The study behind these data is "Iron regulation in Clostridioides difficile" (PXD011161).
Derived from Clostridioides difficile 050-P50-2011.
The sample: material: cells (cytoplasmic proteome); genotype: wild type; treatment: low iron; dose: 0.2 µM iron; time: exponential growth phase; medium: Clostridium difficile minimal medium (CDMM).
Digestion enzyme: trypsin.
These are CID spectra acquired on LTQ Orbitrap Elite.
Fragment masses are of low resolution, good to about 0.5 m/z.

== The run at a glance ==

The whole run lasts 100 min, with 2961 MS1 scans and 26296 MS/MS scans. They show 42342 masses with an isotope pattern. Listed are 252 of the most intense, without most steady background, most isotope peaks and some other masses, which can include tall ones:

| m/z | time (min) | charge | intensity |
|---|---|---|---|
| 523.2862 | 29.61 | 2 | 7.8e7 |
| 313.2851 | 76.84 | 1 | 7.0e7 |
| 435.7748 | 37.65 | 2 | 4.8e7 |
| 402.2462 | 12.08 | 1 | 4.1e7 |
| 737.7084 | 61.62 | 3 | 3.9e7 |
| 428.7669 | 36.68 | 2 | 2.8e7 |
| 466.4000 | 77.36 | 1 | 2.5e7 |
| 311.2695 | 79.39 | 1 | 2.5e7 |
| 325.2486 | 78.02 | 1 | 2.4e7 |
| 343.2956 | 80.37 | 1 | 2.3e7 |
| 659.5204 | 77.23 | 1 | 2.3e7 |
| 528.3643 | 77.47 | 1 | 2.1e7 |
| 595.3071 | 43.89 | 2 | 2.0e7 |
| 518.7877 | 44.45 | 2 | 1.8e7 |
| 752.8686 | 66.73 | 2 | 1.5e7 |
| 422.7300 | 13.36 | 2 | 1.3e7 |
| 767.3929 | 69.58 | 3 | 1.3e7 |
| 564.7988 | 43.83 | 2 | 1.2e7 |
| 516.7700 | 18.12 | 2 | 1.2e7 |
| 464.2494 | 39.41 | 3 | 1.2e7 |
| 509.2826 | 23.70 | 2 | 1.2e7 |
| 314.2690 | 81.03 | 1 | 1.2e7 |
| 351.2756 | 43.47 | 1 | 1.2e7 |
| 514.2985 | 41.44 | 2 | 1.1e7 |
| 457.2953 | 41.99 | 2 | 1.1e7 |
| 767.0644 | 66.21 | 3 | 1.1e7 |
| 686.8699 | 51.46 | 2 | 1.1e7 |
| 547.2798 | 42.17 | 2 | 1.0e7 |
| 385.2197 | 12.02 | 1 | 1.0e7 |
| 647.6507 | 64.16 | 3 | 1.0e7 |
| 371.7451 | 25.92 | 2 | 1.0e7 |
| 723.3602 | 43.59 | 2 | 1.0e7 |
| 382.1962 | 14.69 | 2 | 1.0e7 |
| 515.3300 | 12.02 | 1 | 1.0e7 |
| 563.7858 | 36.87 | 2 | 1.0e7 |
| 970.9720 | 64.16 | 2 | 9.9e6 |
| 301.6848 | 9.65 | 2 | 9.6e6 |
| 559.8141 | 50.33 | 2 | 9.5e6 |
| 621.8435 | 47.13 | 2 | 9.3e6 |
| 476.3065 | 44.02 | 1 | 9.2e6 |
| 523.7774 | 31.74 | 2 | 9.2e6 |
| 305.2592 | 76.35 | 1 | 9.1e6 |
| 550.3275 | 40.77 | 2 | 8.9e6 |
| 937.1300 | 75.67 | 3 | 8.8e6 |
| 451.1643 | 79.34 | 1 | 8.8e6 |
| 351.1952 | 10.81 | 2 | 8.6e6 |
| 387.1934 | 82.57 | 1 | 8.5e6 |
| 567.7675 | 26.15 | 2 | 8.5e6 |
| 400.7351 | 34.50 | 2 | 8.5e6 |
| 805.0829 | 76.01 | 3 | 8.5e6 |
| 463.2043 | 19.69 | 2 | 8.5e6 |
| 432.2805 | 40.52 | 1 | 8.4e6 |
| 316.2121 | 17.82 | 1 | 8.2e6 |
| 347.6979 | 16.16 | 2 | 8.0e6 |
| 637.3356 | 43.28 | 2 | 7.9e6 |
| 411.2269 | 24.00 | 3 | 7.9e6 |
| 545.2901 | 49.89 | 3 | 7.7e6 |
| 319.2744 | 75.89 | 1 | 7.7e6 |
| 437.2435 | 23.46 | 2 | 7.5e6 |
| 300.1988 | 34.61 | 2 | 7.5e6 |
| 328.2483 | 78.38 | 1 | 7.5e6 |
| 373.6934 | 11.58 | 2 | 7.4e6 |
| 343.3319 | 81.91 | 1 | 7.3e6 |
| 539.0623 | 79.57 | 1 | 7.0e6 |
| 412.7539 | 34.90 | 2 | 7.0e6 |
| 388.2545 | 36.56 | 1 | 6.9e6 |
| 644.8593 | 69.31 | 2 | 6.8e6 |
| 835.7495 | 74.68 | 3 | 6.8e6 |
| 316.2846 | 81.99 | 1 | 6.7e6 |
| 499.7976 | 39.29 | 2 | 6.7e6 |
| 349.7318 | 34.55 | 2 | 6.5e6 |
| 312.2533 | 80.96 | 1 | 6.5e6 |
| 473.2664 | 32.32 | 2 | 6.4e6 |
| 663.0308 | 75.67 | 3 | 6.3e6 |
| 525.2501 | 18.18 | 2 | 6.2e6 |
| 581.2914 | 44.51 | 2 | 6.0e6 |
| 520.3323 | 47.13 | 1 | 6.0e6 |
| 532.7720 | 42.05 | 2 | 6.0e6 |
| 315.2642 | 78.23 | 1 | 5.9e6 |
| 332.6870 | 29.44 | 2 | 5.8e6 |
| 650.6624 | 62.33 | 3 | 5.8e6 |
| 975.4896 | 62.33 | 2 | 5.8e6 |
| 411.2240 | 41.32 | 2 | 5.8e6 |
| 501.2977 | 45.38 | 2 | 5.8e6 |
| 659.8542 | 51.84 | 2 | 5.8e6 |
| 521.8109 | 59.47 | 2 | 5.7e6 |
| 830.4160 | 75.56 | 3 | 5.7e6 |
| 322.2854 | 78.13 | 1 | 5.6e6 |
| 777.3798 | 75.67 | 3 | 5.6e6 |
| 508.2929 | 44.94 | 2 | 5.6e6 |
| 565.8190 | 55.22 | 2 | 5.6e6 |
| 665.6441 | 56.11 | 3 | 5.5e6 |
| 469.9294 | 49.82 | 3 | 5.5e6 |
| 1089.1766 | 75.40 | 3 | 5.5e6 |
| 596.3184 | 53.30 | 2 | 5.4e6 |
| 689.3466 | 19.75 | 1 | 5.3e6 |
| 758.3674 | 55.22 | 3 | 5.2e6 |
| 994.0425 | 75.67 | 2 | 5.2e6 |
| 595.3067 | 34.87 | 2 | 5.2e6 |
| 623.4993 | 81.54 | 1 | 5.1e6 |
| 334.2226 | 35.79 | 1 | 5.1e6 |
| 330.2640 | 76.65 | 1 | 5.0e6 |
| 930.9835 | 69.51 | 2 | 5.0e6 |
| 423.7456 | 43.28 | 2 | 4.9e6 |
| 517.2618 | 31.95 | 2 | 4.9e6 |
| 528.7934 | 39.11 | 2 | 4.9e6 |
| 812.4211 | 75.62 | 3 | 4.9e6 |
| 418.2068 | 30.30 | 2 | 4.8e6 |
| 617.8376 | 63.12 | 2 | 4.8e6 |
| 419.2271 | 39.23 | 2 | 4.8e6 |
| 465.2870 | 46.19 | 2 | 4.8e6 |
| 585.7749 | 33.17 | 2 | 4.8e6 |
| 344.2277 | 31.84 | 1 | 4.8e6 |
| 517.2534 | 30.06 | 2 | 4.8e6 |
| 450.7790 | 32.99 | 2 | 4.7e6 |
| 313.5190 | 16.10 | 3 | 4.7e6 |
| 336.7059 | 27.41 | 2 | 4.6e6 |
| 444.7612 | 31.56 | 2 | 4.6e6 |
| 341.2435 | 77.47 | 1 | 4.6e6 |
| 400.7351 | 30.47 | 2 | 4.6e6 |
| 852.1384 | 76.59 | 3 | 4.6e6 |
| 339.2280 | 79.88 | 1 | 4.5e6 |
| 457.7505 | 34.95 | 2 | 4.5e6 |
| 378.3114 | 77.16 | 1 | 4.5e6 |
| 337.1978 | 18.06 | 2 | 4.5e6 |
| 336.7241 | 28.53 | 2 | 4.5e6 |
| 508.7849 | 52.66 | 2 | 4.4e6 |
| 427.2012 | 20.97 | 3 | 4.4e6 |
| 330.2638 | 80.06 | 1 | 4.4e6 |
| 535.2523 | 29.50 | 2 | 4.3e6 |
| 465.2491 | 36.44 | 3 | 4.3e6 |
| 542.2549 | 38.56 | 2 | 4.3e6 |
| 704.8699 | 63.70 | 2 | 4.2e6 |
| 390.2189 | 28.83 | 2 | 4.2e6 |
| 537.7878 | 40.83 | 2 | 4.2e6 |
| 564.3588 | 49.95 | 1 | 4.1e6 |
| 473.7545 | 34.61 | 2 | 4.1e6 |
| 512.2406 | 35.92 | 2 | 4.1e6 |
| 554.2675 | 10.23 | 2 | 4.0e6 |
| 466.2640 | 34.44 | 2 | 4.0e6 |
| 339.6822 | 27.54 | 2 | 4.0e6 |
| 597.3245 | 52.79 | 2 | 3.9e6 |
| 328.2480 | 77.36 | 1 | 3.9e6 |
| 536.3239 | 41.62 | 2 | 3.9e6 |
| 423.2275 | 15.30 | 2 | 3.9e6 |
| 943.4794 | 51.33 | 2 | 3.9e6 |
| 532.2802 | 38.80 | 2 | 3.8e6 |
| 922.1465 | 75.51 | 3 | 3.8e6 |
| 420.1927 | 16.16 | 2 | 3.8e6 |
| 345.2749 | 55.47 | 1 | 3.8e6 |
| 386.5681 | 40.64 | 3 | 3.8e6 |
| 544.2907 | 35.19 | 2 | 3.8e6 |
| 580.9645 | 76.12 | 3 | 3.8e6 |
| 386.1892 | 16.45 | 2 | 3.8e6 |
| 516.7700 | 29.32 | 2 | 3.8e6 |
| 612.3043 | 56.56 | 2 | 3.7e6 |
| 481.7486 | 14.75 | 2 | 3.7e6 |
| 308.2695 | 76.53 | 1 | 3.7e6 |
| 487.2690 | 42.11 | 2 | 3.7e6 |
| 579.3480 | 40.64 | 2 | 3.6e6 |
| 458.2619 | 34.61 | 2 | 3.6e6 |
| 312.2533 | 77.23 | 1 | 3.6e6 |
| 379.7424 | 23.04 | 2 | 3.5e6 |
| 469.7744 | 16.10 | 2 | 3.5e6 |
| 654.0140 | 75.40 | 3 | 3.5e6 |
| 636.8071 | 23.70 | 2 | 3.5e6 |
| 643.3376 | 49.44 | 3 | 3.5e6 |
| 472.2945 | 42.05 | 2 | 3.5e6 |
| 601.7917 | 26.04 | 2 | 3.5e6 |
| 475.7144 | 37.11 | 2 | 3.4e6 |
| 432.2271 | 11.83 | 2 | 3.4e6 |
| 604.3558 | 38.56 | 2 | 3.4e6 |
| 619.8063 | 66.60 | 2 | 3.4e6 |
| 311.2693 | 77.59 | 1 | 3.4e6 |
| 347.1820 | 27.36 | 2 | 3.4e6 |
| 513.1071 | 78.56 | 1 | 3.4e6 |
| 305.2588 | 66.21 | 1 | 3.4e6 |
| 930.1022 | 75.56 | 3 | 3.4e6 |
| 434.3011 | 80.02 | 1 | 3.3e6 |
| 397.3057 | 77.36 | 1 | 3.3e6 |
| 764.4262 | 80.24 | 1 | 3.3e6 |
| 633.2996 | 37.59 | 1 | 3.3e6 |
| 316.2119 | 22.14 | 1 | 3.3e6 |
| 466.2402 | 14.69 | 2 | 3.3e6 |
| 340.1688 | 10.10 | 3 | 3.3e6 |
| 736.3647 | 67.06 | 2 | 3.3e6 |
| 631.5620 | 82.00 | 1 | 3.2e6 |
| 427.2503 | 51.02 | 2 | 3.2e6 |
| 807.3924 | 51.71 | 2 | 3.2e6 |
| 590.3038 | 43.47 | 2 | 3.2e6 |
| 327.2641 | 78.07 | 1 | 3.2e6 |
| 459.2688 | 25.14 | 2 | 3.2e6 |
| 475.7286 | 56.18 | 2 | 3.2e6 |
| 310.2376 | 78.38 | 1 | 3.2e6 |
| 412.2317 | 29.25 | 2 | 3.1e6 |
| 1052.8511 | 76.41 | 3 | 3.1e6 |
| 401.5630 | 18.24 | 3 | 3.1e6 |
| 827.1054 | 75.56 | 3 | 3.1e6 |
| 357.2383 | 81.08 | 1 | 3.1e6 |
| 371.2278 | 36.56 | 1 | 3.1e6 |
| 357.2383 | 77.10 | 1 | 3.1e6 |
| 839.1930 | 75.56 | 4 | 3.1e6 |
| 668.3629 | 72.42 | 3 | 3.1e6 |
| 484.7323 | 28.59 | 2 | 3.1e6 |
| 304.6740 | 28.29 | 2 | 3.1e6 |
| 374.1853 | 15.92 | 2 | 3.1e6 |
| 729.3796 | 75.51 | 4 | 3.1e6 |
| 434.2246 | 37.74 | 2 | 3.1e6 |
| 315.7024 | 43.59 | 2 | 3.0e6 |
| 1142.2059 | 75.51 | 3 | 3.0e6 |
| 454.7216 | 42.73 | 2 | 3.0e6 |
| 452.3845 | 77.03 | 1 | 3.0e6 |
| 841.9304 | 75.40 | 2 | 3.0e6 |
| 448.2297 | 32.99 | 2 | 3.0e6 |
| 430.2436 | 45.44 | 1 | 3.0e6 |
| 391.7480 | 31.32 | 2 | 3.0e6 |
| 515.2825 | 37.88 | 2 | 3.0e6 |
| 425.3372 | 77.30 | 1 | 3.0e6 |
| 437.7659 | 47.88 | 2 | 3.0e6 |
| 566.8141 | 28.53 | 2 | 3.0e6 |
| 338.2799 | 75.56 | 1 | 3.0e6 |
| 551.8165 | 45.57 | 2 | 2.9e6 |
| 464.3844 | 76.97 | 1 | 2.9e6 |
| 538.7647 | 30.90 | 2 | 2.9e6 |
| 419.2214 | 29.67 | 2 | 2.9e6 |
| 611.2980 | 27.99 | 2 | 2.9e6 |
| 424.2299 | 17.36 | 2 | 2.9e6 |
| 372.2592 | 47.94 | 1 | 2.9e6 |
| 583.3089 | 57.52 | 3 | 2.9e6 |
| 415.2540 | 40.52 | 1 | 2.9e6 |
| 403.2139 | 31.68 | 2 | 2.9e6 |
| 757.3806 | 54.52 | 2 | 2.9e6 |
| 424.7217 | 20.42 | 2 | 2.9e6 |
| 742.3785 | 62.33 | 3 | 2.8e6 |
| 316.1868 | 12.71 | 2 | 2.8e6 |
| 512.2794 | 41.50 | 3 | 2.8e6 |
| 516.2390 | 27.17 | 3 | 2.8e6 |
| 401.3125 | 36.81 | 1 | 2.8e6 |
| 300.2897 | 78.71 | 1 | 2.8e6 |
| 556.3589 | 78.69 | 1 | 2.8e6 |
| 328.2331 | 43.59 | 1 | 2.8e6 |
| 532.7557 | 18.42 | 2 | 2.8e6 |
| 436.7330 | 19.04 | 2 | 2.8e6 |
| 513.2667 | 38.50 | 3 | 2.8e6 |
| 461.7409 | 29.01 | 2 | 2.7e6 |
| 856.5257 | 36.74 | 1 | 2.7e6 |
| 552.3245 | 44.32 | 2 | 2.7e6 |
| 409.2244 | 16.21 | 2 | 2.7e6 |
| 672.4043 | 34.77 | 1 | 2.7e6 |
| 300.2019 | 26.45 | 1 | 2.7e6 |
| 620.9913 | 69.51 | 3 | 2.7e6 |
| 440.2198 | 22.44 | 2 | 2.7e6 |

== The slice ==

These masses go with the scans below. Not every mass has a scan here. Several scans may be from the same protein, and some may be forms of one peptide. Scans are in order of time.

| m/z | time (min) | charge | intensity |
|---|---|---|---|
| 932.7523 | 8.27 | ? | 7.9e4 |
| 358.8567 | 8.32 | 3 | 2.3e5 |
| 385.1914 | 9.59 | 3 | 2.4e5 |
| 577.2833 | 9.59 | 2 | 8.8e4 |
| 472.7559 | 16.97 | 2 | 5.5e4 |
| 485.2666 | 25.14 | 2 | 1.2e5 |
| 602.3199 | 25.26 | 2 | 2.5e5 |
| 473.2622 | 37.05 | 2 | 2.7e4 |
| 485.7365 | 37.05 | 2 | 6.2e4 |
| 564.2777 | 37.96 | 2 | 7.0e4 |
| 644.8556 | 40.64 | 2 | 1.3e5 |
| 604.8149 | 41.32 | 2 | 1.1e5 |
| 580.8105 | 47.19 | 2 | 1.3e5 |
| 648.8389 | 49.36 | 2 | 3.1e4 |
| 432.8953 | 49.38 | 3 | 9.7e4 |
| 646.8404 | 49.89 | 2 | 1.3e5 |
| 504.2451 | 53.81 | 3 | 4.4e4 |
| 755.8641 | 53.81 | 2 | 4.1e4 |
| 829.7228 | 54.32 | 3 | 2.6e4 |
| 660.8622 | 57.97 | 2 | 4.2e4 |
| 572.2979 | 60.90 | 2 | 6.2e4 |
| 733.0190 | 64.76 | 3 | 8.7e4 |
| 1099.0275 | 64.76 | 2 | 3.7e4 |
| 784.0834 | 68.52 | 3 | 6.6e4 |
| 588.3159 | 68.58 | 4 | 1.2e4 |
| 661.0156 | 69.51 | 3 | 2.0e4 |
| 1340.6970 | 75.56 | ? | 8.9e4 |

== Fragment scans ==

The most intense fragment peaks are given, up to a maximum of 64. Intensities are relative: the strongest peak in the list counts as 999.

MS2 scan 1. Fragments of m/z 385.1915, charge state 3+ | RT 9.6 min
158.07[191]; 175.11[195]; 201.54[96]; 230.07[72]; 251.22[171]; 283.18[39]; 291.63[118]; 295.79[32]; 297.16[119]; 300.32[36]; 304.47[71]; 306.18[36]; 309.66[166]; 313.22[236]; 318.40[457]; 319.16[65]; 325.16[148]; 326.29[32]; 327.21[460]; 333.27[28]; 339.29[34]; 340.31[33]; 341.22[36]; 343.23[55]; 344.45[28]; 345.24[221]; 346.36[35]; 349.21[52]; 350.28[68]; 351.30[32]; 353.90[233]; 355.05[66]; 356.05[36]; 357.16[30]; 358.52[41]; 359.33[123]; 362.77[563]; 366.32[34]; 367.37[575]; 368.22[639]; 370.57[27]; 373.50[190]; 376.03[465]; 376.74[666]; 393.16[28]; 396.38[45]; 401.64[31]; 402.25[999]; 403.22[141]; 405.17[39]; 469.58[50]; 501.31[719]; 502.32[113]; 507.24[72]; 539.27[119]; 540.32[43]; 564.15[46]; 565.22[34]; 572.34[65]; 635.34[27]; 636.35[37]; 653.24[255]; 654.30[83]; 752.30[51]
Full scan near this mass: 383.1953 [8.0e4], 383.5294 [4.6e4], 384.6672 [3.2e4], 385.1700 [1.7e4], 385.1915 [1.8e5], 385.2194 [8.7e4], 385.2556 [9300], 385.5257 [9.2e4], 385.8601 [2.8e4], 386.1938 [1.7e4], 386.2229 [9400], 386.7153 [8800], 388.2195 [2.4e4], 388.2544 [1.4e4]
Identified fragments: 345.24 is y(3) +PTK, 402.25 is y(4) +G, 201.54 is y(4)^2, 501.31 is y(5) +V, 251.22 is y(5)^2, 572.34 is y(6) +A, 291.63 is b(5)^2, 653.24 is b(6) +A, 327.21 is b(6)^2, 752.30 is b(7) +V, 376.74 is b(7)^2, 318.40 is b(6)-H2O^2, 325.16 is a(3), 403.22 is y(4) M+1, 502.32 is y(5) M+1, 654.30 is b(6) M+1
Call: SQHNDAVGPTK - 99%
Protein: NAD-specific glutamate dehydrogenase (gluD, P27346)

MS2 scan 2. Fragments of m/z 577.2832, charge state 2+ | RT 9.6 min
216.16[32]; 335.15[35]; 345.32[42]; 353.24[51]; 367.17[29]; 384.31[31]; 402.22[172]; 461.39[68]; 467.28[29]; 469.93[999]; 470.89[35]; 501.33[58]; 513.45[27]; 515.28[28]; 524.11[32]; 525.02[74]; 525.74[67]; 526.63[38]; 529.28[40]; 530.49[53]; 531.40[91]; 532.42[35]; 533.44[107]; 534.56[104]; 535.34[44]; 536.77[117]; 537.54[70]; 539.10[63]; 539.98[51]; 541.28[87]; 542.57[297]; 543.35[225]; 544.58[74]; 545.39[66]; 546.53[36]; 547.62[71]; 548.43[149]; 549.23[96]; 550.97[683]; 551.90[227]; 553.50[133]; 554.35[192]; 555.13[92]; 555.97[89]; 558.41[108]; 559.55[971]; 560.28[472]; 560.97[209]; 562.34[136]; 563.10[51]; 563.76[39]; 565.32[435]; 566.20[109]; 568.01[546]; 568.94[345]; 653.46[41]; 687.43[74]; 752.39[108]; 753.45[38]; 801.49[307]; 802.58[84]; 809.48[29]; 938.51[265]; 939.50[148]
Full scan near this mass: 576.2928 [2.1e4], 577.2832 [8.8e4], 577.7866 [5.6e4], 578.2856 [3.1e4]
Same neutral mass as scan 1, at another charge and at about the same time. Recurring here: scan 1's b(6), b(7), y(3), y(4) and y(5).
Identified fragments: 345.32 is y(3) +PTK, 402.22 is y(4) +G, 501.33 is y(5) +V, 687.43 is y(7) +DA, 801.49 is y(8) +N, 938.51 is y(9) +H, 469.93 is y(9)^2, 216.16 is b(2) +SQ, 353.24 is b(3) +H, 467.28 is b(4) +N, 653.46 is b(6) +DA, 752.39 is b(7) +V, 809.48 is b(8) +G, 384.31 is y(4)-H2O, 335.15 is b(3)-H2O, 565.32 is b(5)-NH3, 554.35 is y(6)-H2O or a(5), 568.01 is parent-H2O^2, 566.20 is b(5)-NH3 M+1, 753.45 is b(7) M+1, 802.58 is y(8) M+1, 939.50 is y(9) M+1
Call: SQHNDAVGPTK - 99%
Protein: NAD-specific glutamate dehydrogenase (gluD, P27346)

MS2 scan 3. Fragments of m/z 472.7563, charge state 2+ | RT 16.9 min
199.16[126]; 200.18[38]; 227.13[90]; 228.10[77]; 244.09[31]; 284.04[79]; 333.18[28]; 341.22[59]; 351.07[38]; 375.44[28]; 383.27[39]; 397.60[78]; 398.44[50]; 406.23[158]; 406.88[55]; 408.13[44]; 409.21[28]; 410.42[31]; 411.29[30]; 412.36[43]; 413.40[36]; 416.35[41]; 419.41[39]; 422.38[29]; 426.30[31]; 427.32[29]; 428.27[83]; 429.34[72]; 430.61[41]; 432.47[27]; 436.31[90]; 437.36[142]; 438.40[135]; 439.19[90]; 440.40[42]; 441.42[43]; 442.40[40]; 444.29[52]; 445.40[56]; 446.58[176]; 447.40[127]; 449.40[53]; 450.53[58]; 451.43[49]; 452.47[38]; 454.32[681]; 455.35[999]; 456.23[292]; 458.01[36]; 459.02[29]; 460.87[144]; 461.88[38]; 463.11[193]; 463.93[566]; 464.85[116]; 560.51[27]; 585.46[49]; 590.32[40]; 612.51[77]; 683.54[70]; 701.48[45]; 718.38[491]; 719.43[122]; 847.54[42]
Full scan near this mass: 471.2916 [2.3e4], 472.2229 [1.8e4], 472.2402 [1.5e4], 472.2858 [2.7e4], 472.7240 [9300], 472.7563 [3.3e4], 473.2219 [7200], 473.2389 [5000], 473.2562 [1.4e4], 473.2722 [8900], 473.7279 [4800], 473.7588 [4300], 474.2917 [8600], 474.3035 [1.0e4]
Identified fragments: 333.18 is y(3) +AQD, 590.32 is y(5) +EQ, 718.38 is y(6) +K, 227.13 is b(2) +LI, 612.51 is b(5) +KEQ, 683.54 is b(6) +A, 406.23 is b(7)^2 +Q, 244.09 is y(2)-H2O, 444.29 is y(4)-NH3, 199.16 is a(2), 463.93 is parent-H2O^2, 719.43 is y(6) M+1
Call: LIKEQAQD - 99%
Protein: Glutamate 2,3-aminomutase (eam, Q185C5)

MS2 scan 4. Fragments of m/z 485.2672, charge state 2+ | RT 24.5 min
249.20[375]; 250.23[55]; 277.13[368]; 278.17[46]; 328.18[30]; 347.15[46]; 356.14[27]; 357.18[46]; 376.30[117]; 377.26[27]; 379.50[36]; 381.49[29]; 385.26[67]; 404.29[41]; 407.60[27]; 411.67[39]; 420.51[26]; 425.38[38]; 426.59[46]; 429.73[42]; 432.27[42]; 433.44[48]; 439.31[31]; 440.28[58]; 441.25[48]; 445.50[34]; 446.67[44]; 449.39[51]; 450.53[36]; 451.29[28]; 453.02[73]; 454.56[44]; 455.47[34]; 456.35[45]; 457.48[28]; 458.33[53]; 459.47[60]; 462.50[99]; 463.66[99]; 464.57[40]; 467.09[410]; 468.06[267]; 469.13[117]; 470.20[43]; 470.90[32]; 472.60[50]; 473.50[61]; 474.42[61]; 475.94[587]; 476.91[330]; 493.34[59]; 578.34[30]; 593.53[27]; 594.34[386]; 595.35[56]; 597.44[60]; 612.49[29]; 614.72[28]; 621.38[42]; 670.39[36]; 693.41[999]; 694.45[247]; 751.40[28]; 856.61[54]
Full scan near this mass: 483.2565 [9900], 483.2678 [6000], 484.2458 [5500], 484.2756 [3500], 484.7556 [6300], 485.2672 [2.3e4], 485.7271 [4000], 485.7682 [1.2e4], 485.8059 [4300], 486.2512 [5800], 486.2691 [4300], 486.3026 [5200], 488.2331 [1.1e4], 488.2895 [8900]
Identified fragments: 493.34 is y(5), 594.34 is y(6) +T, 693.41 is y(7) +V, 277.13 is b(2) +LY, 376.30 is b(3) +V, 249.20 is a(2), 475.94 is parent-H2O^2, 377.26 is b(3) M+1, 595.35 is y(6) M+1, 694.45 is y(7) M+1
Call: LYVTSTSAK - 80%
Protein: Polysaccharide deacetylase (KRQ00_002889, A0A9P4DAL7), if the peptide is right

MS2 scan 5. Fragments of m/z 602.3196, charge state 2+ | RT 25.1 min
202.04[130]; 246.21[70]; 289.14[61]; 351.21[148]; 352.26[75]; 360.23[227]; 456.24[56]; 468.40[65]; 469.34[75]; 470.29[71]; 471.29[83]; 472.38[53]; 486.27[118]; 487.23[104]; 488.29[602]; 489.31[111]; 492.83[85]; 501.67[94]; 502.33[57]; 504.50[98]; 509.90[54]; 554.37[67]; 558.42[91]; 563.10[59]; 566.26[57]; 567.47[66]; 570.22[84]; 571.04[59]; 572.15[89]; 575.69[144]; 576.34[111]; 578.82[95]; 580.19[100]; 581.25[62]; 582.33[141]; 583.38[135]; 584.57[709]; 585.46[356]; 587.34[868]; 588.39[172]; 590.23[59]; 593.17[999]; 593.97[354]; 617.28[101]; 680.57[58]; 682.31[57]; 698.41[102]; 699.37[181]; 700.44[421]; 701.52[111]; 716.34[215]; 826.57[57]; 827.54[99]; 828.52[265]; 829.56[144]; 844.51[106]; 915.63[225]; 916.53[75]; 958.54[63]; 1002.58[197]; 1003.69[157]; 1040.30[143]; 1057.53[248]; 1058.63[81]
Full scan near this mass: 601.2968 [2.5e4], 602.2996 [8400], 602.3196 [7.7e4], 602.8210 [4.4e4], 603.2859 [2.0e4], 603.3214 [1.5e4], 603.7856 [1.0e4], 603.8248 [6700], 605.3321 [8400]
Identified fragments: 246.21 is y(2) +VK, 360.23 is y(3) +N, 488.29 is y(4) +Q, 587.34 is y(5) +V, 700.44 is y(6) +I, 828.52 is y(7) +Q, 915.63 is y(8) +S, 1002.58 is y(9) +S, 202.04 is b(2) +SN, 289.14 is b(3) +S, 617.28 is b(6) +SQI, 716.34 is b(7) +V, 844.51 is b(8) +Q, 958.54 is b(9) +N, 1057.53 is b(10) +V, 471.29 is y(4)-NH3, 486.27 is b(5)-H2O, 698.41 is b(7)-H2O, 699.37 is b(7)-NH3, 593.17 is parent-H2O^2, 489.31 is y(4) M+1, 588.39 is y(5) M+1, 701.52 is y(6) M+1, 829.56 is y(7) M+1, 916.53 is y(8) M+1, 1003.69 is y(9) M+1, 1058.63 is b(10) M+1
Call: SNSSQIVQNVK - 99%
Protein: Polysaccharide deacetylase (KRQ00_002889, A0A9P4DAL7)

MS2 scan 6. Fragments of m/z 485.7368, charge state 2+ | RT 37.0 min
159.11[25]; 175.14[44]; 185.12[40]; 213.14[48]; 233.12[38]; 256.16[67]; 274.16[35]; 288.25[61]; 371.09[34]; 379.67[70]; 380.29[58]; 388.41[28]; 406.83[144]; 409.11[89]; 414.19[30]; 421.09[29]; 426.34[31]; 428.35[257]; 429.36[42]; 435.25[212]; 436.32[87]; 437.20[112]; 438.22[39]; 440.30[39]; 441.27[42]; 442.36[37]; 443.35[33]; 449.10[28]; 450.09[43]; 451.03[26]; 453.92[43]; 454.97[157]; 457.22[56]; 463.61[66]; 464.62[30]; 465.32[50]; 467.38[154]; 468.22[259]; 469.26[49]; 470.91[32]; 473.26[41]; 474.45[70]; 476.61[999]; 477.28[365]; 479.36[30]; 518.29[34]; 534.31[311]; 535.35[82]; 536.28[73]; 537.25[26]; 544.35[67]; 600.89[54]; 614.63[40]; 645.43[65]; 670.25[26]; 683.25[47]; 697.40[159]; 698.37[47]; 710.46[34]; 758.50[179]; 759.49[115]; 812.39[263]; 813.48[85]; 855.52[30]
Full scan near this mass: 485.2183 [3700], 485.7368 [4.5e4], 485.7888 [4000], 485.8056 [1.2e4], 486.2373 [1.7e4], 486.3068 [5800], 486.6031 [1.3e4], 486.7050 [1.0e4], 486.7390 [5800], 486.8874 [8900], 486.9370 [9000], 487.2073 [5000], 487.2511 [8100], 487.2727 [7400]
Identified fragments: 175.14 is y(1) +R, 288.25 is y(2) +L, 435.25 is y(3) +M[Oxidation], 534.31 is y(4) +V, 697.40 is y(5) +Y, 812.39 is y(6) +D, 406.83 is y(6)^2, 159.11 is b(2) +GT, 274.16 is b(3) +D, 437.20 is b(4) +Y, 536.28 is b(5) +V, 683.25 is b(6) +M[Oxidation], 256.16 is b(3)-H2O, 518.29 is b(5)-H2O, 476.61 is parent-H2O^2, 436.32 is y(3) M+1, 438.22 is b(4) M+1, 535.35 is y(4) M+1, 537.25 is b(5) M+1, 698.37 is y(5) M+1, 813.48 is y(6) M+1
Call: GTDYVM[Oxidation]LR - 99%
Protein: Glutamate 2,3-aminomutase (eam, Q185C5)

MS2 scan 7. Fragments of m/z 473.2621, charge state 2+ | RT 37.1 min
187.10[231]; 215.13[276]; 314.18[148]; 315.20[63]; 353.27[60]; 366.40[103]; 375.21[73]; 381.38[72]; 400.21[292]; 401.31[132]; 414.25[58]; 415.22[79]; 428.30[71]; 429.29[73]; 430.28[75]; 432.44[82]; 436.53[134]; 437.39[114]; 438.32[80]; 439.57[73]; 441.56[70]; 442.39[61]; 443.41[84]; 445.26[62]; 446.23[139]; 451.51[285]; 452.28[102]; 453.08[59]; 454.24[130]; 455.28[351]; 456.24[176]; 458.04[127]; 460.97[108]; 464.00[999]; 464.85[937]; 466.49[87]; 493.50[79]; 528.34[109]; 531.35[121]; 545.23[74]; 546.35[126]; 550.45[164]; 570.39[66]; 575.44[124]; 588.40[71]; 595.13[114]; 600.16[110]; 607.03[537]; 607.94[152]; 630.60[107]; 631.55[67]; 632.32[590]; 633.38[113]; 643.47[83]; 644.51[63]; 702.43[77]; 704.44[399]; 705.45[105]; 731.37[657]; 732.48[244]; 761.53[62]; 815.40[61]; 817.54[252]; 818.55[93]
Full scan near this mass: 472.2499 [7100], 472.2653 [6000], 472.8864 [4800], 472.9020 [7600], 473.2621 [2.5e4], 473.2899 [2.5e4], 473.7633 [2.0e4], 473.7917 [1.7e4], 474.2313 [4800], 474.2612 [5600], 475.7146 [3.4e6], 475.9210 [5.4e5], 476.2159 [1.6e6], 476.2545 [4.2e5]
Identified fragments: 400.21 is y(3) +PQR, 531.35 is y(4) +M, 632.32 is y(5) +T, 731.37 is y(6) +V, 366.40 is y(6)^2, 215.13 is b(2) +TL, 314.18 is b(3) +V, 415.22 is b(4) +T, 546.35 is b(5) +M, 643.47 is b(6) +P, 528.34 is b(5)-H2O, 187.10 is a(2), 464.00 is parent-H2O^2, 633.38 is y(5) M+1, 732.48 is y(6) M+1
Call: TLVTMPQR - 98%
Protein: Glutamate 2,3-aminomutase (eam, Q185C5)

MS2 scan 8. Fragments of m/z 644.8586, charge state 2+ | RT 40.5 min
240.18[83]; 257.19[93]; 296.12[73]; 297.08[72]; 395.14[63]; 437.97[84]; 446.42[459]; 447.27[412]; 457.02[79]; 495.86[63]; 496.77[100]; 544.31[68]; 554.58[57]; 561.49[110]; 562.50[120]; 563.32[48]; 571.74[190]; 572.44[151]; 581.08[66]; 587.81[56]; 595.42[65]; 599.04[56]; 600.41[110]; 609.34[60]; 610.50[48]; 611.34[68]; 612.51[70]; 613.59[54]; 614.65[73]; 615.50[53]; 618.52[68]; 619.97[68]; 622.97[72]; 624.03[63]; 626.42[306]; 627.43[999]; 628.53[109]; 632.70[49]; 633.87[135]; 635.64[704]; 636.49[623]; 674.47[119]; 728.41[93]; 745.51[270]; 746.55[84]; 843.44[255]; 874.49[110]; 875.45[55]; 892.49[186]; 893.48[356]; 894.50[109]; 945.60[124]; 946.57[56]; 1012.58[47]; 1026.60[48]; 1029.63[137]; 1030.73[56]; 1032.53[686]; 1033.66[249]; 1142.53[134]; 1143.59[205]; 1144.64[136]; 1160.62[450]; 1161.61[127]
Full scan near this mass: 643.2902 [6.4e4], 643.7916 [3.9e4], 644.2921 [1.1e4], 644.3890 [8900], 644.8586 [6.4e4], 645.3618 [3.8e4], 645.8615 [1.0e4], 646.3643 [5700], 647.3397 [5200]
Identified fragments: 446.42 is y(4), 561.49 is y(5) +D, 674.47 is y(6) +L, 745.51 is y(7) +A, 874.49 is y(8) +E, 437.97 is y(8)^2, 945.60 is y(9) +A, 1032.53 is y(10) +S, 1160.62 is y(11) +Q, 581.08 is y(11)^2, 257.19 is b(2) +KQ, 728.41 is b(7), 843.44 is b(8) +D, 1029.63 is b(10) +SV, 1143.59 is y(11)-NH3, 240.18 is b(2)-NH3, 1012.58 is b(10)-NH3, 635.64 is parent-H2O^2, 746.55 is y(7) M+1, 875.45 is y(8) M+1, 946.57 is y(9) M+1, 1030.73 is b(10) M+1, 1033.66 is y(10) M+1, 1144.64 is y(11)-NH3 M+1, 1161.61 is y(11) M+1
Call: KQSAEALDSVLK - 99%
Protein: Polysaccharide deacetylase (KRQ00_002889, A0A9P4DAL7)

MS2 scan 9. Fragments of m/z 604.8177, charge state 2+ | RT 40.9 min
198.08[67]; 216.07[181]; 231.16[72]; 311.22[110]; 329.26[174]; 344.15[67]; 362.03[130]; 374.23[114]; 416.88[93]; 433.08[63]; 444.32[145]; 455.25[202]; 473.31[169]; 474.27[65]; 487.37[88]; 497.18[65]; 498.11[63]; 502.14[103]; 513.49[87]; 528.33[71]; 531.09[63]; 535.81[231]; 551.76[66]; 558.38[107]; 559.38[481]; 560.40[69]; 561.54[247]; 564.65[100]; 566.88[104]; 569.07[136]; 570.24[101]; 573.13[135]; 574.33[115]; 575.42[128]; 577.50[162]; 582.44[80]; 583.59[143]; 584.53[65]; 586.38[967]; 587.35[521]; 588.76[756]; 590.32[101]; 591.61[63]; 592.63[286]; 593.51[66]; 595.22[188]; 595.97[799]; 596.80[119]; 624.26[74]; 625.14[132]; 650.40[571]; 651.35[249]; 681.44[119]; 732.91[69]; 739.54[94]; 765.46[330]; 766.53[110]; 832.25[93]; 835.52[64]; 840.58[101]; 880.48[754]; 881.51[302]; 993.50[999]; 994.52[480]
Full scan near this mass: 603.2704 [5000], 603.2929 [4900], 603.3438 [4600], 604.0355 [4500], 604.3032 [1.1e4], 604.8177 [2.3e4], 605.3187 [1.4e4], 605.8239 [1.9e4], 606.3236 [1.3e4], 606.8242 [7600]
Identified fragments: 374.23 is y(3) +QAR, 487.37 is y(4) +I, 650.40 is y(5) +Y, 765.46 is y(6) +D, 880.48 is y(7) +D, 993.50 is y(8) +I, 561.54 is y(9)^2 +K, 216.07 is b(2) +SK, 329.26 is b(3) +I, 444.32 is b(4) +D, 559.38 is b(5) +D, 835.52 is b(7) +YI, 198.08 is b(2)-H2O, 311.22 is b(3)-H2O, 595.97 is parent-H2O^2, 560.40 is b(5) M+1, 651.35 is y(5) M+1, 766.53 is y(6) M+1, 881.51 is y(7) M+1, 994.52 is y(8) M+1
Call: SKIDDYIQAR - 99%
Protein: Glutamate 2,3-aminomutase (eam, Q185C5)

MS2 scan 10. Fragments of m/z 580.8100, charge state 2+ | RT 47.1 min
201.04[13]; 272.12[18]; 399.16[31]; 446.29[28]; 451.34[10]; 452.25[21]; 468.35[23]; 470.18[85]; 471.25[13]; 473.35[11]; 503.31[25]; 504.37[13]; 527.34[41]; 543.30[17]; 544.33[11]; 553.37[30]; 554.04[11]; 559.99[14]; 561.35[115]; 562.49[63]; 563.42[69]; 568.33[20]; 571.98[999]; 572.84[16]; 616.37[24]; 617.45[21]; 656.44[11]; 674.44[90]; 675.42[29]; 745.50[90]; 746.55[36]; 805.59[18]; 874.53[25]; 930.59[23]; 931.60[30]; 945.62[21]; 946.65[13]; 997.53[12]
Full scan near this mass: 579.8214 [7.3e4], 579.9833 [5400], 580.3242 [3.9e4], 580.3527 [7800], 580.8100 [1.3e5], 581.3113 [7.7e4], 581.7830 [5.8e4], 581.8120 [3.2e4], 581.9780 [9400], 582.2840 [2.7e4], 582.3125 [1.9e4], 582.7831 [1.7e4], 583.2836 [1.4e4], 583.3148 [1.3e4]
Relative to scan 8, this peptide measures about 128.10 Da lighter. Shared peaks include that scan's y(4), y(5), y(6), y(7), y(8) and y(9).
Identified fragments: 446.29 is y(4), 561.35 is y(5) +D, 674.44 is y(6) +L, 745.50 is y(7) +A, 874.53 is y(8) +E, 945.62 is y(9) +A, 656.44 is y(6)-H2O, 399.16 is b(4)-NH3, 470.18 is b(5)-NH3, 571.98 is parent-H2O^2, 471.25 is b(5)-NH3 M+1, 675.42 is y(6) M+1, 746.55 is y(7) M+1, 946.65 is y(9) M+1
Call: QSAEALDSVLK - 99%
Protein: Polysaccharide deacetylase (KRQ00_002889, A0A9P4DAL7)

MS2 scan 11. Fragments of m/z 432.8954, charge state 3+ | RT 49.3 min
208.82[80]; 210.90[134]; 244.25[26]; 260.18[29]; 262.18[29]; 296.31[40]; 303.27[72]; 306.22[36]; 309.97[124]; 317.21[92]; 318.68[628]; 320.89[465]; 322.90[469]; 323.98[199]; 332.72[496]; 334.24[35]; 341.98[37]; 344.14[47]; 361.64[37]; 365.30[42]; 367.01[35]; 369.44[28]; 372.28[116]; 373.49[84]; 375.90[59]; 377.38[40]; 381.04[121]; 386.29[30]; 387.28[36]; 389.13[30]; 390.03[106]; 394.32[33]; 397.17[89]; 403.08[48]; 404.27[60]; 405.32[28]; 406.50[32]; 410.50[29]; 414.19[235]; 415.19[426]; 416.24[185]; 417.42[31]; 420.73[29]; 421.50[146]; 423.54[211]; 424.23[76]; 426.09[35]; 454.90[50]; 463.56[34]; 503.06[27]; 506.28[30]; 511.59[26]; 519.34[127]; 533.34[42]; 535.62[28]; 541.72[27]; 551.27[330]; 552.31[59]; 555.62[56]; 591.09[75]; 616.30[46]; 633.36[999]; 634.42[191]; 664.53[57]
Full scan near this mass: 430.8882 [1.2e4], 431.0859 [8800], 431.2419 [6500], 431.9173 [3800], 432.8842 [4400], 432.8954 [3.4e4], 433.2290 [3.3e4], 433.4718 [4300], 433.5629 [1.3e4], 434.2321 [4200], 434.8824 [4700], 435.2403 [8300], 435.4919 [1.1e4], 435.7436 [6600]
Identified fragments: 372.28 is y(4), 519.34 is y(5) +F, 633.36 is y(6) +N, 317.21 is y(6)^2, 551.27 is b(5), 332.72 is b(6)^2 +L, 390.03 is b(7)^2 or y(11)^3, 552.31 is b(5) M+1, 634.42 is y(6) M+1
Call: EHGNLLNFPGAK - 95%
Protein: NAD-specific glutamate dehydrogenase (gluD, P27346)

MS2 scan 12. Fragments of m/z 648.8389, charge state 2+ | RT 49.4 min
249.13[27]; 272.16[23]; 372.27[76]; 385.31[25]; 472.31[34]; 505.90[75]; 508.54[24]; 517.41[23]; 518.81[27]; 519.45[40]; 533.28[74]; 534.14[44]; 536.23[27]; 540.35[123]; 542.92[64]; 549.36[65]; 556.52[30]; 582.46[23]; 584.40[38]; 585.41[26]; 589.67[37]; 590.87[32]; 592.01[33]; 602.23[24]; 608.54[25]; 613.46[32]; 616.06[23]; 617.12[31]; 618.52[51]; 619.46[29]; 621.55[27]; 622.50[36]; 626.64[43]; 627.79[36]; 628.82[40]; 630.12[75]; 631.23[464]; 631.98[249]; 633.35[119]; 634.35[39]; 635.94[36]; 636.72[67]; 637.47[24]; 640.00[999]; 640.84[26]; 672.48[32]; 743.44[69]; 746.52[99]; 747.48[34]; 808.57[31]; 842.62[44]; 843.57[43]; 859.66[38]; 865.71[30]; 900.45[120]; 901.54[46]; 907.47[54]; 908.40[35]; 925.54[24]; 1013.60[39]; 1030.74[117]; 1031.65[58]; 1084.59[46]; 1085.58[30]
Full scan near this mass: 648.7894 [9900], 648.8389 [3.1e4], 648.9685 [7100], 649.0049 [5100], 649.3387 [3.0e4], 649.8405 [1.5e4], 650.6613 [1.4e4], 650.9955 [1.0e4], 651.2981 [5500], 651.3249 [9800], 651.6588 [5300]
The same neutral mass as scan 11, at another charge and at about the same time. The peaks in common include that scan's y(4), y(5) and y(6).
Identified fragments: 372.27 is y(4), 519.45 is y(5) +F, 633.35 is y(6) +N, 746.52 is y(7) +L, 859.66 is y(8) +L, 1030.74 is y(10) +GN, 925.54 is b(8), 540.35 is b(10)^2 +PG, 842.62 is y(8)-NH3, 1013.60 is y(10)-NH3, 249.13 is b(2)-H2O, 533.28 is b(5)-H2O, 907.47 is b(8)-H2O, 640.00 is parent-H2O^2, 634.35 is y(6) M+1, 747.48 is y(7) M+1, 1031.65 is y(10) M+1
Call: EHGNLLNFPGAK - 99%
Protein: NAD-specific glutamate dehydrogenase (gluD, P27346)

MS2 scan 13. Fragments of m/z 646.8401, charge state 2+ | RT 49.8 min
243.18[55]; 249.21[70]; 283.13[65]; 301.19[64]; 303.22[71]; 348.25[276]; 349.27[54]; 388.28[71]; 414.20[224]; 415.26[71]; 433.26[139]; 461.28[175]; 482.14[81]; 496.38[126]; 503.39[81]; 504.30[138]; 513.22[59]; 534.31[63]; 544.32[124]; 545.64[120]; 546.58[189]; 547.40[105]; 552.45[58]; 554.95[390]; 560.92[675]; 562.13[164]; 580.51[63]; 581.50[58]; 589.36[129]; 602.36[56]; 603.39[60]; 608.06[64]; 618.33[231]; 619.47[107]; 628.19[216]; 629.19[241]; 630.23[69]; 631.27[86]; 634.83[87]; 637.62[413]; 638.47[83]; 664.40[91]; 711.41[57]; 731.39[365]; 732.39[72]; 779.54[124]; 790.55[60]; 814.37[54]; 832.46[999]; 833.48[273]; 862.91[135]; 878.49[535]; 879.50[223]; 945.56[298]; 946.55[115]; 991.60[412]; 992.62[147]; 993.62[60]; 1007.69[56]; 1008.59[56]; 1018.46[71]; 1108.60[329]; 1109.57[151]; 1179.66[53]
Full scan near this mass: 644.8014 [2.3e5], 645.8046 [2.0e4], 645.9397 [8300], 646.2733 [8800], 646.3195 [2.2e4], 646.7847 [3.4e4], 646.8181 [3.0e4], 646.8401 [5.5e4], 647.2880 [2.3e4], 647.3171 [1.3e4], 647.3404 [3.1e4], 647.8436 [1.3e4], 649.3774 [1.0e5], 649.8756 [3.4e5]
Identified fragments: 388.28 is y(4), 503.39 is y(5) +D, 618.33 is y(6) +D, 731.39 is y(7) +I, 832.46 is y(8) +T, 945.56 is y(9) +I, 1108.60 is y(10) +Y, 554.95 is y(10)^2, 1179.66 is y(11) +A, 348.25 is b(3) +IAY, 461.28 is b(4) +I, 790.55 is b(7) +TID, 814.37 is y(8)-H2O, 544.32 is b(5)-H2O, 433.26 is a(4), 534.31 is a(5), 637.62 is parent-H2O^2, 619.47 is y(6) M+1, 732.39 is y(7) M+1, 833.48 is y(8) M+1, 946.55 is y(9) M+1, 1109.57 is y(10) M+1
Call: IAYITIDDGPSK - 99%
Protein: Polysaccharide deacetylase (KRQ00_002889, A0A9P4DAL7)

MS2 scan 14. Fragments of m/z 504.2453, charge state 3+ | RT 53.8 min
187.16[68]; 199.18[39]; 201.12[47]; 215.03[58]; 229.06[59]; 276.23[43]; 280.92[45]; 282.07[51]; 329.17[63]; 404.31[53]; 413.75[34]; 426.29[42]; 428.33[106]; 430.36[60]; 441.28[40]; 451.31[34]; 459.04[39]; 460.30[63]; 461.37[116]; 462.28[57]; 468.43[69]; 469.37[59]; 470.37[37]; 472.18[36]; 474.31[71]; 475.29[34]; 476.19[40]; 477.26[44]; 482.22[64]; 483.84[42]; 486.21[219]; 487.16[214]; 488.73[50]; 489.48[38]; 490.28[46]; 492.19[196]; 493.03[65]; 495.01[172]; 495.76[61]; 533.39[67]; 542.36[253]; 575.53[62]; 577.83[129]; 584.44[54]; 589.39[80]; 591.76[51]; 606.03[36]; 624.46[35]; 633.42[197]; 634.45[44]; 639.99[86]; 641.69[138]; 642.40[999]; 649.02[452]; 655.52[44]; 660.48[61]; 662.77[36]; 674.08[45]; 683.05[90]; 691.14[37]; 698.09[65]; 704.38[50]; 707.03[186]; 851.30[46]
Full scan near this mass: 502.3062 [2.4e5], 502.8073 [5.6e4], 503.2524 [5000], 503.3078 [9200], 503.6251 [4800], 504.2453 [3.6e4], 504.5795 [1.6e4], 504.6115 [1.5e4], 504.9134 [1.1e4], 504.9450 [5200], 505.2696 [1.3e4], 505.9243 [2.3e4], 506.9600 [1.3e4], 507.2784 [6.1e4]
Identified fragments: 461.37 is y(4), 589.39 is y(5) +Q, 660.48 is y(6) +A, 404.31 is y(7)^2 +M[Oxidation], 542.36 is y(9)^2 +FE, 649.02 is y(11)^2 +NV, 329.17 is b(3) +DVN, 428.33 is b(4) +V, 704.38 is b(6) +FE, 851.30 is b(7) +M[Oxidation], 633.42 is b(11)^2, 683.05 is b(12)^2 +V, 639.99 is y(11)-H2O^2, 187.16 is a(2)
Call: DVNVFEM[Oxidation]AQSQVK - 99%
Protein: NAD-specific glutamate dehydrogenase (gluD, P27346)

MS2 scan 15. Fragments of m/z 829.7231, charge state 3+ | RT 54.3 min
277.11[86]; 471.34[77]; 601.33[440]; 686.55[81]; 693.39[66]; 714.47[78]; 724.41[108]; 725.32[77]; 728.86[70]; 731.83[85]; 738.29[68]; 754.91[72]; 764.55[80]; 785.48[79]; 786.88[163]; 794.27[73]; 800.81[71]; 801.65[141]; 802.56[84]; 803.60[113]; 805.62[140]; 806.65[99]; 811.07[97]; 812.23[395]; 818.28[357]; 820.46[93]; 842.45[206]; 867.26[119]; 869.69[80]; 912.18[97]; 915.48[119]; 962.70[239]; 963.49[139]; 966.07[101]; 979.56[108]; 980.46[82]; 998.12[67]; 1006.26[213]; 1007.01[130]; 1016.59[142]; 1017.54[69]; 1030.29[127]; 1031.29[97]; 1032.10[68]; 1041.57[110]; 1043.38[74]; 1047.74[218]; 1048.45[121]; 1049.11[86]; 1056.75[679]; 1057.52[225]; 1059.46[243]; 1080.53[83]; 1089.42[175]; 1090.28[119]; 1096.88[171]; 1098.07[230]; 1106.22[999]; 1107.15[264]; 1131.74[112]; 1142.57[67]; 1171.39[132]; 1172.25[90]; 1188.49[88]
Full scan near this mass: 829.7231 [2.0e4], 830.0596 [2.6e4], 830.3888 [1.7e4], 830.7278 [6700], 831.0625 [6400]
Identified fragments: 686.55 is y(5), 915.48 is y(7) +ND, 1016.59 is y(8) +T, 1131.74 is y(9) +D, 912.18 is y(15)^2, 962.70 is y(16)^2 +T, 1006.26 is y(17)^2 +S, 1056.75 is y(18)^2 +T, 1106.22 is y(19)^2 +V, 277.11 is b(2) +LY, 1080.53 is b(10), 786.88 is b(14)^2, 1089.42 is b(19)^2, 1171.39 is b(20)^2 +Y, 1007.01 is b(18)-H2O^2, 724.41 is a(7), 1017.54 is y(8) M+1
Call: LYVTSTSAKEEFDTNDQTFYK - 99%
Protein: Polysaccharide deacetylase (KRQ00_002889, A0A9P4DAL7)

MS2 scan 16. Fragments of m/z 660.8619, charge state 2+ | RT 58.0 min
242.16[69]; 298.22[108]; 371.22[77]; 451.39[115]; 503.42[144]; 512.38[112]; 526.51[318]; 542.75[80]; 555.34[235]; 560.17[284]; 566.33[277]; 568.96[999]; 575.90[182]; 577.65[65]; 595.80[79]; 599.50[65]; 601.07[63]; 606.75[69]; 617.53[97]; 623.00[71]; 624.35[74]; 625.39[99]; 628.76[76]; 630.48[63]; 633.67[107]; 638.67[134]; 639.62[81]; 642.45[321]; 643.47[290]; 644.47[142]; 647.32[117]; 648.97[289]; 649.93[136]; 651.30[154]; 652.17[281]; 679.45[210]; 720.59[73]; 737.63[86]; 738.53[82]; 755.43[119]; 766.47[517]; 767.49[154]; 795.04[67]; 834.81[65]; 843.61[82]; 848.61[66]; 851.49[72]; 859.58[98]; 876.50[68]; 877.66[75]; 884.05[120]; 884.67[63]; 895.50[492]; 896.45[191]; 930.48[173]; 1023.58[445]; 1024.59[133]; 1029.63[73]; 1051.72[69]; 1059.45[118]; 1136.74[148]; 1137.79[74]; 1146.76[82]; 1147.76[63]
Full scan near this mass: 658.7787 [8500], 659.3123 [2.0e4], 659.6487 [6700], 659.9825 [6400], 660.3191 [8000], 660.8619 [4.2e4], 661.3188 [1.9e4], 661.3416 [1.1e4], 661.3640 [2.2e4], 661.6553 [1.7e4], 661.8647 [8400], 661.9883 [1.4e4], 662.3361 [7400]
Identified fragments: 451.39 is y(3) +YIR, 566.33 is y(4) +D, 679.45 is y(5) +I, 766.47 is y(6) +S, 895.50 is y(7) +E, 1023.58 is y(8) +Q, 512.38 is y(8)^2, 1136.74 is y(9) +I, 568.96 is y(9)^2, 298.22 is b(3) +AII, 555.34 is b(5) +QE, 642.45 is b(6) +S, 755.43 is b(7) +I, 1146.76 is b(10) +DYI, 503.42 is y(8)-H2O^2, 624.35 is b(6)-H2O, 625.39 is b(6)-NH3 or y(10)^2, 652.17 is parent-H2O^2, 767.49 is y(6) M+1, 896.45 is y(7) M+1, 1024.59 is y(8) M+1, 1137.79 is y(9) M+1, 1147.76 is b(10) M+1
Call: AIIQESIDYIR - 99%
Protein: Glutamate 2,3-aminomutase (eam, Q185C5)

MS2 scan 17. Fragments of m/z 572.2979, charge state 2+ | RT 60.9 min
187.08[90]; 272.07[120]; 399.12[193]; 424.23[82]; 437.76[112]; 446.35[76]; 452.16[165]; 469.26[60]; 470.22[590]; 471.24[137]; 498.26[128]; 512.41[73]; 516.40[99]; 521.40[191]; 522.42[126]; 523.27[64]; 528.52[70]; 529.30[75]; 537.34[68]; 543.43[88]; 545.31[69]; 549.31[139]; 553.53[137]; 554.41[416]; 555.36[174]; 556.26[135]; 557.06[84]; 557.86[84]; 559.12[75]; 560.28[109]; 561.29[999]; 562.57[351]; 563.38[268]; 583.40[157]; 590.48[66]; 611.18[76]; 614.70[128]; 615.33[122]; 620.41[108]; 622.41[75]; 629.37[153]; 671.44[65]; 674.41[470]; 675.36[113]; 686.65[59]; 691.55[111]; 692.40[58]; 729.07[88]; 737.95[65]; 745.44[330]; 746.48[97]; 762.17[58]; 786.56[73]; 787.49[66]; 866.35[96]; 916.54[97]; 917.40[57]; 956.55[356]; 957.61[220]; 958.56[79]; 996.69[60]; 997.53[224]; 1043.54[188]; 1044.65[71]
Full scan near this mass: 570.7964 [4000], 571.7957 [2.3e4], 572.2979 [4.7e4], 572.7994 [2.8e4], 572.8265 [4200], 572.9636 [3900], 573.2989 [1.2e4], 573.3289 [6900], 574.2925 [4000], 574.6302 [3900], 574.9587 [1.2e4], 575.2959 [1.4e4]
Compared with scan 10, this peptide measures about 17.02 Da lighter. Recurring here: that scan's y(4), y(5), y(6) and y(7).
Identified fragments: 446.35 is y(4), 561.29 is y(5) +D, 674.41 is y(6) +L, 745.44 is y(7) +A, 437.76 is y(8)^2 +E, 399.12 is b(4), 470.22 is b(5) +A, 583.40 is b(6) +L, 997.53 is b(10), 452.16 is b(5)-H2O, 866.35 is b(9)-H2O, 471.24 is b(5) M+1, 675.36 is y(6) M+1, 746.48 is y(7) M+1
Call: [Gln->pyro-Glu]-QSAEALDSVLK - 99%
Protein: Polysaccharide deacetylase (KRQ00_002889, A0A9P4DAL7)

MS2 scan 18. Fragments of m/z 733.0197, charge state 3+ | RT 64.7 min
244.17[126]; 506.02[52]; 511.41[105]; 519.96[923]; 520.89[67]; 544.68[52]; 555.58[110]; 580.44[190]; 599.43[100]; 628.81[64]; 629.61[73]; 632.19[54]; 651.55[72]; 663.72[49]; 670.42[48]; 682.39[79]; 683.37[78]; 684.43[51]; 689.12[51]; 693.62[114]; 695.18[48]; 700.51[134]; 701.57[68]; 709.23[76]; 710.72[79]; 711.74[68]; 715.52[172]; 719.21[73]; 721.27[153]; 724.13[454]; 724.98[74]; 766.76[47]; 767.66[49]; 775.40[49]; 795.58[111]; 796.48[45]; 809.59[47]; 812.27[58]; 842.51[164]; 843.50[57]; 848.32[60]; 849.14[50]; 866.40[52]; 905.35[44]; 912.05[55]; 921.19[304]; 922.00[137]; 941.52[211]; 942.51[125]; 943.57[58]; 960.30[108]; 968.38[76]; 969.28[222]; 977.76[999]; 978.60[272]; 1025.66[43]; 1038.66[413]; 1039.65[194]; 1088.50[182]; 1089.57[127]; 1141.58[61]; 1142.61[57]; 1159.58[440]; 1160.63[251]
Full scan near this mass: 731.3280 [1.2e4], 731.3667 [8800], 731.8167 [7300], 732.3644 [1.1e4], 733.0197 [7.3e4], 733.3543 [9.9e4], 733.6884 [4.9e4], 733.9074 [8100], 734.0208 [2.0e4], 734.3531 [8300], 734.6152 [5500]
Identified fragments: 244.17 is y(2) +PK, 599.43 is y(5) +NQI, 842.51 is y(7) +DQ, 941.52 is y(8) +V, 1038.66 is y(9) +P, 519.96 is y(9)^2, 555.58 is y(10)^2 +A, 693.62 is y(12)^2 +EF, 969.28 is y(17)^2, 1025.66 is y(18)^2 +L, 812.27 is b(7), 1088.50 is b(9) +EF, 1159.58 is b(10) +A, 580.44 is b(10)^2, 921.19 is b(16)^2, 977.76 is b(17)^2 +I, 1141.58 is b(10)-H2O, 912.05 is b(16)-H2O^2, 843.50 is y(7) M+1, 942.51 is y(8) M+1, 1039.65 is y(9) M+1, 1089.57 is b(9) M+1, 1160.63 is b(10) M+1
Call: FLSDEGYEFAPVDQNQIPK - 99%
Protein: Polysaccharide deacetylase (KRQ00_002889, A0A9P4DAL7)

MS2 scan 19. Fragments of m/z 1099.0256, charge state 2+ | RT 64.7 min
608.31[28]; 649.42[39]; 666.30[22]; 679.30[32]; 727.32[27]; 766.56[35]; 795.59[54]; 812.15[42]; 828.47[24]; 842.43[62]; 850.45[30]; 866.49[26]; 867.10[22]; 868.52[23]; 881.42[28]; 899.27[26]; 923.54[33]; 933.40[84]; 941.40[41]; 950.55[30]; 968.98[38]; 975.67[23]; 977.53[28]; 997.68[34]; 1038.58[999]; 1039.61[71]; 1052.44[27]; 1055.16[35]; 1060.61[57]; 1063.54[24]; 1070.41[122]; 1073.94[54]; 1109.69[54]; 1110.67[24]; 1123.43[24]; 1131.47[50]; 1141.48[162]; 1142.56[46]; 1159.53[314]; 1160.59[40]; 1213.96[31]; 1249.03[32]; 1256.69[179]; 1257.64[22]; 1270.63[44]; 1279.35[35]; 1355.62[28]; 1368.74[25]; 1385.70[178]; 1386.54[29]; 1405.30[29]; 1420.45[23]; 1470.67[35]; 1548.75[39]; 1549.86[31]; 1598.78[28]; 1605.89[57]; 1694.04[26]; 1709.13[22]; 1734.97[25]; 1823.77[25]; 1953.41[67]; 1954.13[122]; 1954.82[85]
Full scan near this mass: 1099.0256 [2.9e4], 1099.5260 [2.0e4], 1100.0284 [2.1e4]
The same neutral mass as scan 18, at another charge and at about the same time. Shared peaks include that scan's b(10), y(7), y(9) and y(17)^2.
Identified fragments: 727.32 is y(6), 842.43 is y(7) +D, 1038.58 is y(9) +PV, 1109.69 is y(10) +A, 1256.69 is y(11) +F, 1385.70 is y(12) +E, 1548.75 is y(13) +Y, 1605.89 is y(14) +G, 1734.97 is y(15) +E, 968.98 is y(17)^2 +SD, 649.42 is b(6), 1159.53 is b(10), 1355.62 is b(12) +PV, 1470.67 is b(13) +D, 1598.78 is b(14) +Q, 1954.13 is b(17) +NQI, 1368.74 is y(12)-NH3, 1070.41 is b(9)-H2O, 1141.48 is b(10)-H2O, 1823.77 is b(16)-NH3, 1131.47 is a(10), 1039.61 is y(9) M+1, 1110.67 is y(10) M+1, 1142.56 is b(10)-H2O M+1, 1160.59 is b(10) M+1, 1257.64 is y(11) M+1, 1386.54 is y(12) M+1, 1549.86 is y(13) M+1
Call: FLSDEGYEFAPVDQNQIPK - 99%
Protein: Polysaccharide deacetylase (KRQ00_002889, A0A9P4DAL7)

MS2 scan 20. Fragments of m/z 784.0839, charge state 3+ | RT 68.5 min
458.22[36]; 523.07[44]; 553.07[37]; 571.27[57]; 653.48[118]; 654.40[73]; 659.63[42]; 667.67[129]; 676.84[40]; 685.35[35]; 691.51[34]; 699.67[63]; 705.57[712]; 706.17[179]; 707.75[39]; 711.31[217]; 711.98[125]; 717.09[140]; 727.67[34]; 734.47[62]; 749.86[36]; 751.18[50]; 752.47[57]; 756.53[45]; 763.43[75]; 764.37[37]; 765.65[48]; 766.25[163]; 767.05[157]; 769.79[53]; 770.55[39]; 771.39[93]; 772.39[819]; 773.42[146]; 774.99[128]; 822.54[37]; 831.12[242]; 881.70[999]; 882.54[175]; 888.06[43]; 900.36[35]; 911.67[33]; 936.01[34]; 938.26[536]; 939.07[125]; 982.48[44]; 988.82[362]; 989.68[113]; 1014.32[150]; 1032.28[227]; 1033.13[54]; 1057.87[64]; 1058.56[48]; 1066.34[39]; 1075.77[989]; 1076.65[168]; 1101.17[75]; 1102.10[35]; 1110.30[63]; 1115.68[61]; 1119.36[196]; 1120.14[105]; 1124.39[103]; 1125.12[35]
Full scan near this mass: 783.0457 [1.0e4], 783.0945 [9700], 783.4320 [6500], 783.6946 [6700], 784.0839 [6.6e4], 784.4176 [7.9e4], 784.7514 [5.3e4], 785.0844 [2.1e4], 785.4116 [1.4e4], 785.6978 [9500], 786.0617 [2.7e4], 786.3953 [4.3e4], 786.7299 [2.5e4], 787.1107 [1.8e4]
Identified fragments: 667.67 is y(13)^2, 717.09 is y(14)^2 +V, 831.12 is y(16)^2 +DI, 881.70 is y(17)^2 +T, 938.26 is y(18)^2 +I, 988.82 is y(19)^2 +T, 1032.28 is y(20)^2 +S, 1075.77 is y(21)^2 +S, 1119.36 is y(22)^2 +S, 458.22 is b(5)-H2O, 571.27 is b(6)-H2O
Call: LSSSTITDIVSNTSIEVSKGPSK - 99%
Protein: Polysaccharide deacetylase (KRQ00_002889, A0A9P4DAL7)

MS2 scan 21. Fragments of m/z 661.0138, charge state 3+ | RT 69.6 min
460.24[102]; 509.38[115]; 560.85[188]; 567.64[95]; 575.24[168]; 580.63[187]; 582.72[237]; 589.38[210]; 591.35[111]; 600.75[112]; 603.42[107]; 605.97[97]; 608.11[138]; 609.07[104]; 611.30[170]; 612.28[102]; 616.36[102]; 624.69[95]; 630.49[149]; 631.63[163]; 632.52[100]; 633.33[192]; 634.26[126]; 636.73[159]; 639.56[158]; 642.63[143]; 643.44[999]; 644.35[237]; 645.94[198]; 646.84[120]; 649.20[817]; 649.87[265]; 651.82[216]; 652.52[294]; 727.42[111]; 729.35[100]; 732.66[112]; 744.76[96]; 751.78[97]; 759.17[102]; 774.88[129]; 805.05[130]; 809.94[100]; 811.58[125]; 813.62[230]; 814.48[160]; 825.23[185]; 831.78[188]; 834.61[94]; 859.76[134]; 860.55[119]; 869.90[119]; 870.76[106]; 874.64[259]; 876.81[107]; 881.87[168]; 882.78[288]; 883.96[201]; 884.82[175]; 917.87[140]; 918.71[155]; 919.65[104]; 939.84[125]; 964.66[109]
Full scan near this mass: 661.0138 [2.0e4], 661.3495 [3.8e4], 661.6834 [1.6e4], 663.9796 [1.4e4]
Identified fragments: 575.24 is y(5), 589.38 is b(6), 509.38 is b(10)^2, 874.64 is b(17)^2
Call: LSSSTITDIVSNTSIEVSK - 60%
Protein: Polysaccharide deacetylase (KRQ00_002889, A0A9P4DAL7), if the peptide is right

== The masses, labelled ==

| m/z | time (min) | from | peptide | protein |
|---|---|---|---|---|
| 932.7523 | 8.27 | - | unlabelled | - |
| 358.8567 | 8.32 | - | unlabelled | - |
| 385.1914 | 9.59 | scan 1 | SQHNDAVGPTK | gluD |
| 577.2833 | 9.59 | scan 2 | SQHNDAVGPTK | gluD |
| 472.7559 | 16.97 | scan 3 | LIKEQAQD | eam |
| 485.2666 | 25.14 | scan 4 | LYVTSTSAK (uncertain) | Polysaccharide deacetylase (A0A9P4DAL7), if the peptide is right |
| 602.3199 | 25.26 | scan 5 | SNSSQIVQNVK | Polysaccharide deacetylase (A0A9P4DAL7) |
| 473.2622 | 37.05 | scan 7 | TLVTMPQR | eam |
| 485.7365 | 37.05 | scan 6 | GTDYVM[Oxidation]LR | eam |
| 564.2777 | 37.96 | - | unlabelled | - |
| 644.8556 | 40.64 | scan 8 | KQSAEALDSVLK | Polysaccharide deacetylase (A0A9P4DAL7) |
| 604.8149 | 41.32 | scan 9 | SKIDDYIQAR | eam |
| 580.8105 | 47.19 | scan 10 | QSAEALDSVLK | Polysaccharide deacetylase (A0A9P4DAL7) |
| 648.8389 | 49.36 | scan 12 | EHGNLLNFPGAK | gluD |
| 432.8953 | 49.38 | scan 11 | EHGNLLNFPGAK | gluD |
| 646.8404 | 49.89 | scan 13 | IAYITIDDGPSK | Polysaccharide deacetylase (A0A9P4DAL7) |
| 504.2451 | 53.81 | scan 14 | DVNVFEM[Oxidation]AQSQVK | gluD |
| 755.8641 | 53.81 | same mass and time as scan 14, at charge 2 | DVNVFEM[Oxidation]AQSQVK | gluD |
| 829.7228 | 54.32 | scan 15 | LYVTSTSAKEEFDTNDQTFYK | Polysaccharide deacetylase (A0A9P4DAL7) |
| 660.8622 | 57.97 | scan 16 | AIIQESIDYIR | eam |
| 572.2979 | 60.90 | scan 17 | [Gln->pyro-Glu]-QSAEALDSVLK | Polysaccharide deacetylase (A0A9P4DAL7) |
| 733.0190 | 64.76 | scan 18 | FLSDEGYEFAPVDQNQIPK | Polysaccharide deacetylase (A0A9P4DAL7) |
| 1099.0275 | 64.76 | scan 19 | FLSDEGYEFAPVDQNQIPK | Polysaccharide deacetylase (A0A9P4DAL7) |
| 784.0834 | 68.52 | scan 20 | LSSSTITDIVSNTSIEVSKGPSK | Polysaccharide deacetylase (A0A9P4DAL7) |
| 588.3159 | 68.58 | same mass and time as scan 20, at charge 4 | LSSSTITDIVSNTSIEVSKGPSK | Polysaccharide deacetylase (A0A9P4DAL7) |
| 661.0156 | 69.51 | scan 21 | LSSSTITDIVSNTSIEVSK (uncertain) | Polysaccharide deacetylase (A0A9P4DAL7), if the peptide is right |
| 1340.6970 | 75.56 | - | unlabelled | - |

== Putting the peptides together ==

- Scans 1, 2, 11, 12 and 14: 3 peptides of NAD-specific glutamate dehydrogenase (gluD, P27346). These scans cover residues 5-17, 61-71 and 270-281 of its 421 residues.
- Scans 3, 6, 7, 9 and 16: 5 peptides of Glutamate 2,3-aminomutase (eam, Q185C5). These scans cover residues 17-26, 187-197, 242-249, 388-395 and 415-422 of its 422 residues.
- Scans 5, 8, 10, 13, 15, 17, 18, 19 and 20: 7 peptides of Polysaccharide deacetylase (KRQ00_002889, A0A9P4DAL7). These scans cover residues 49-71, 76-87, 141-161, 207-217 and 239-269 of its 277 residues. Scans 4 and 21 may belong here too.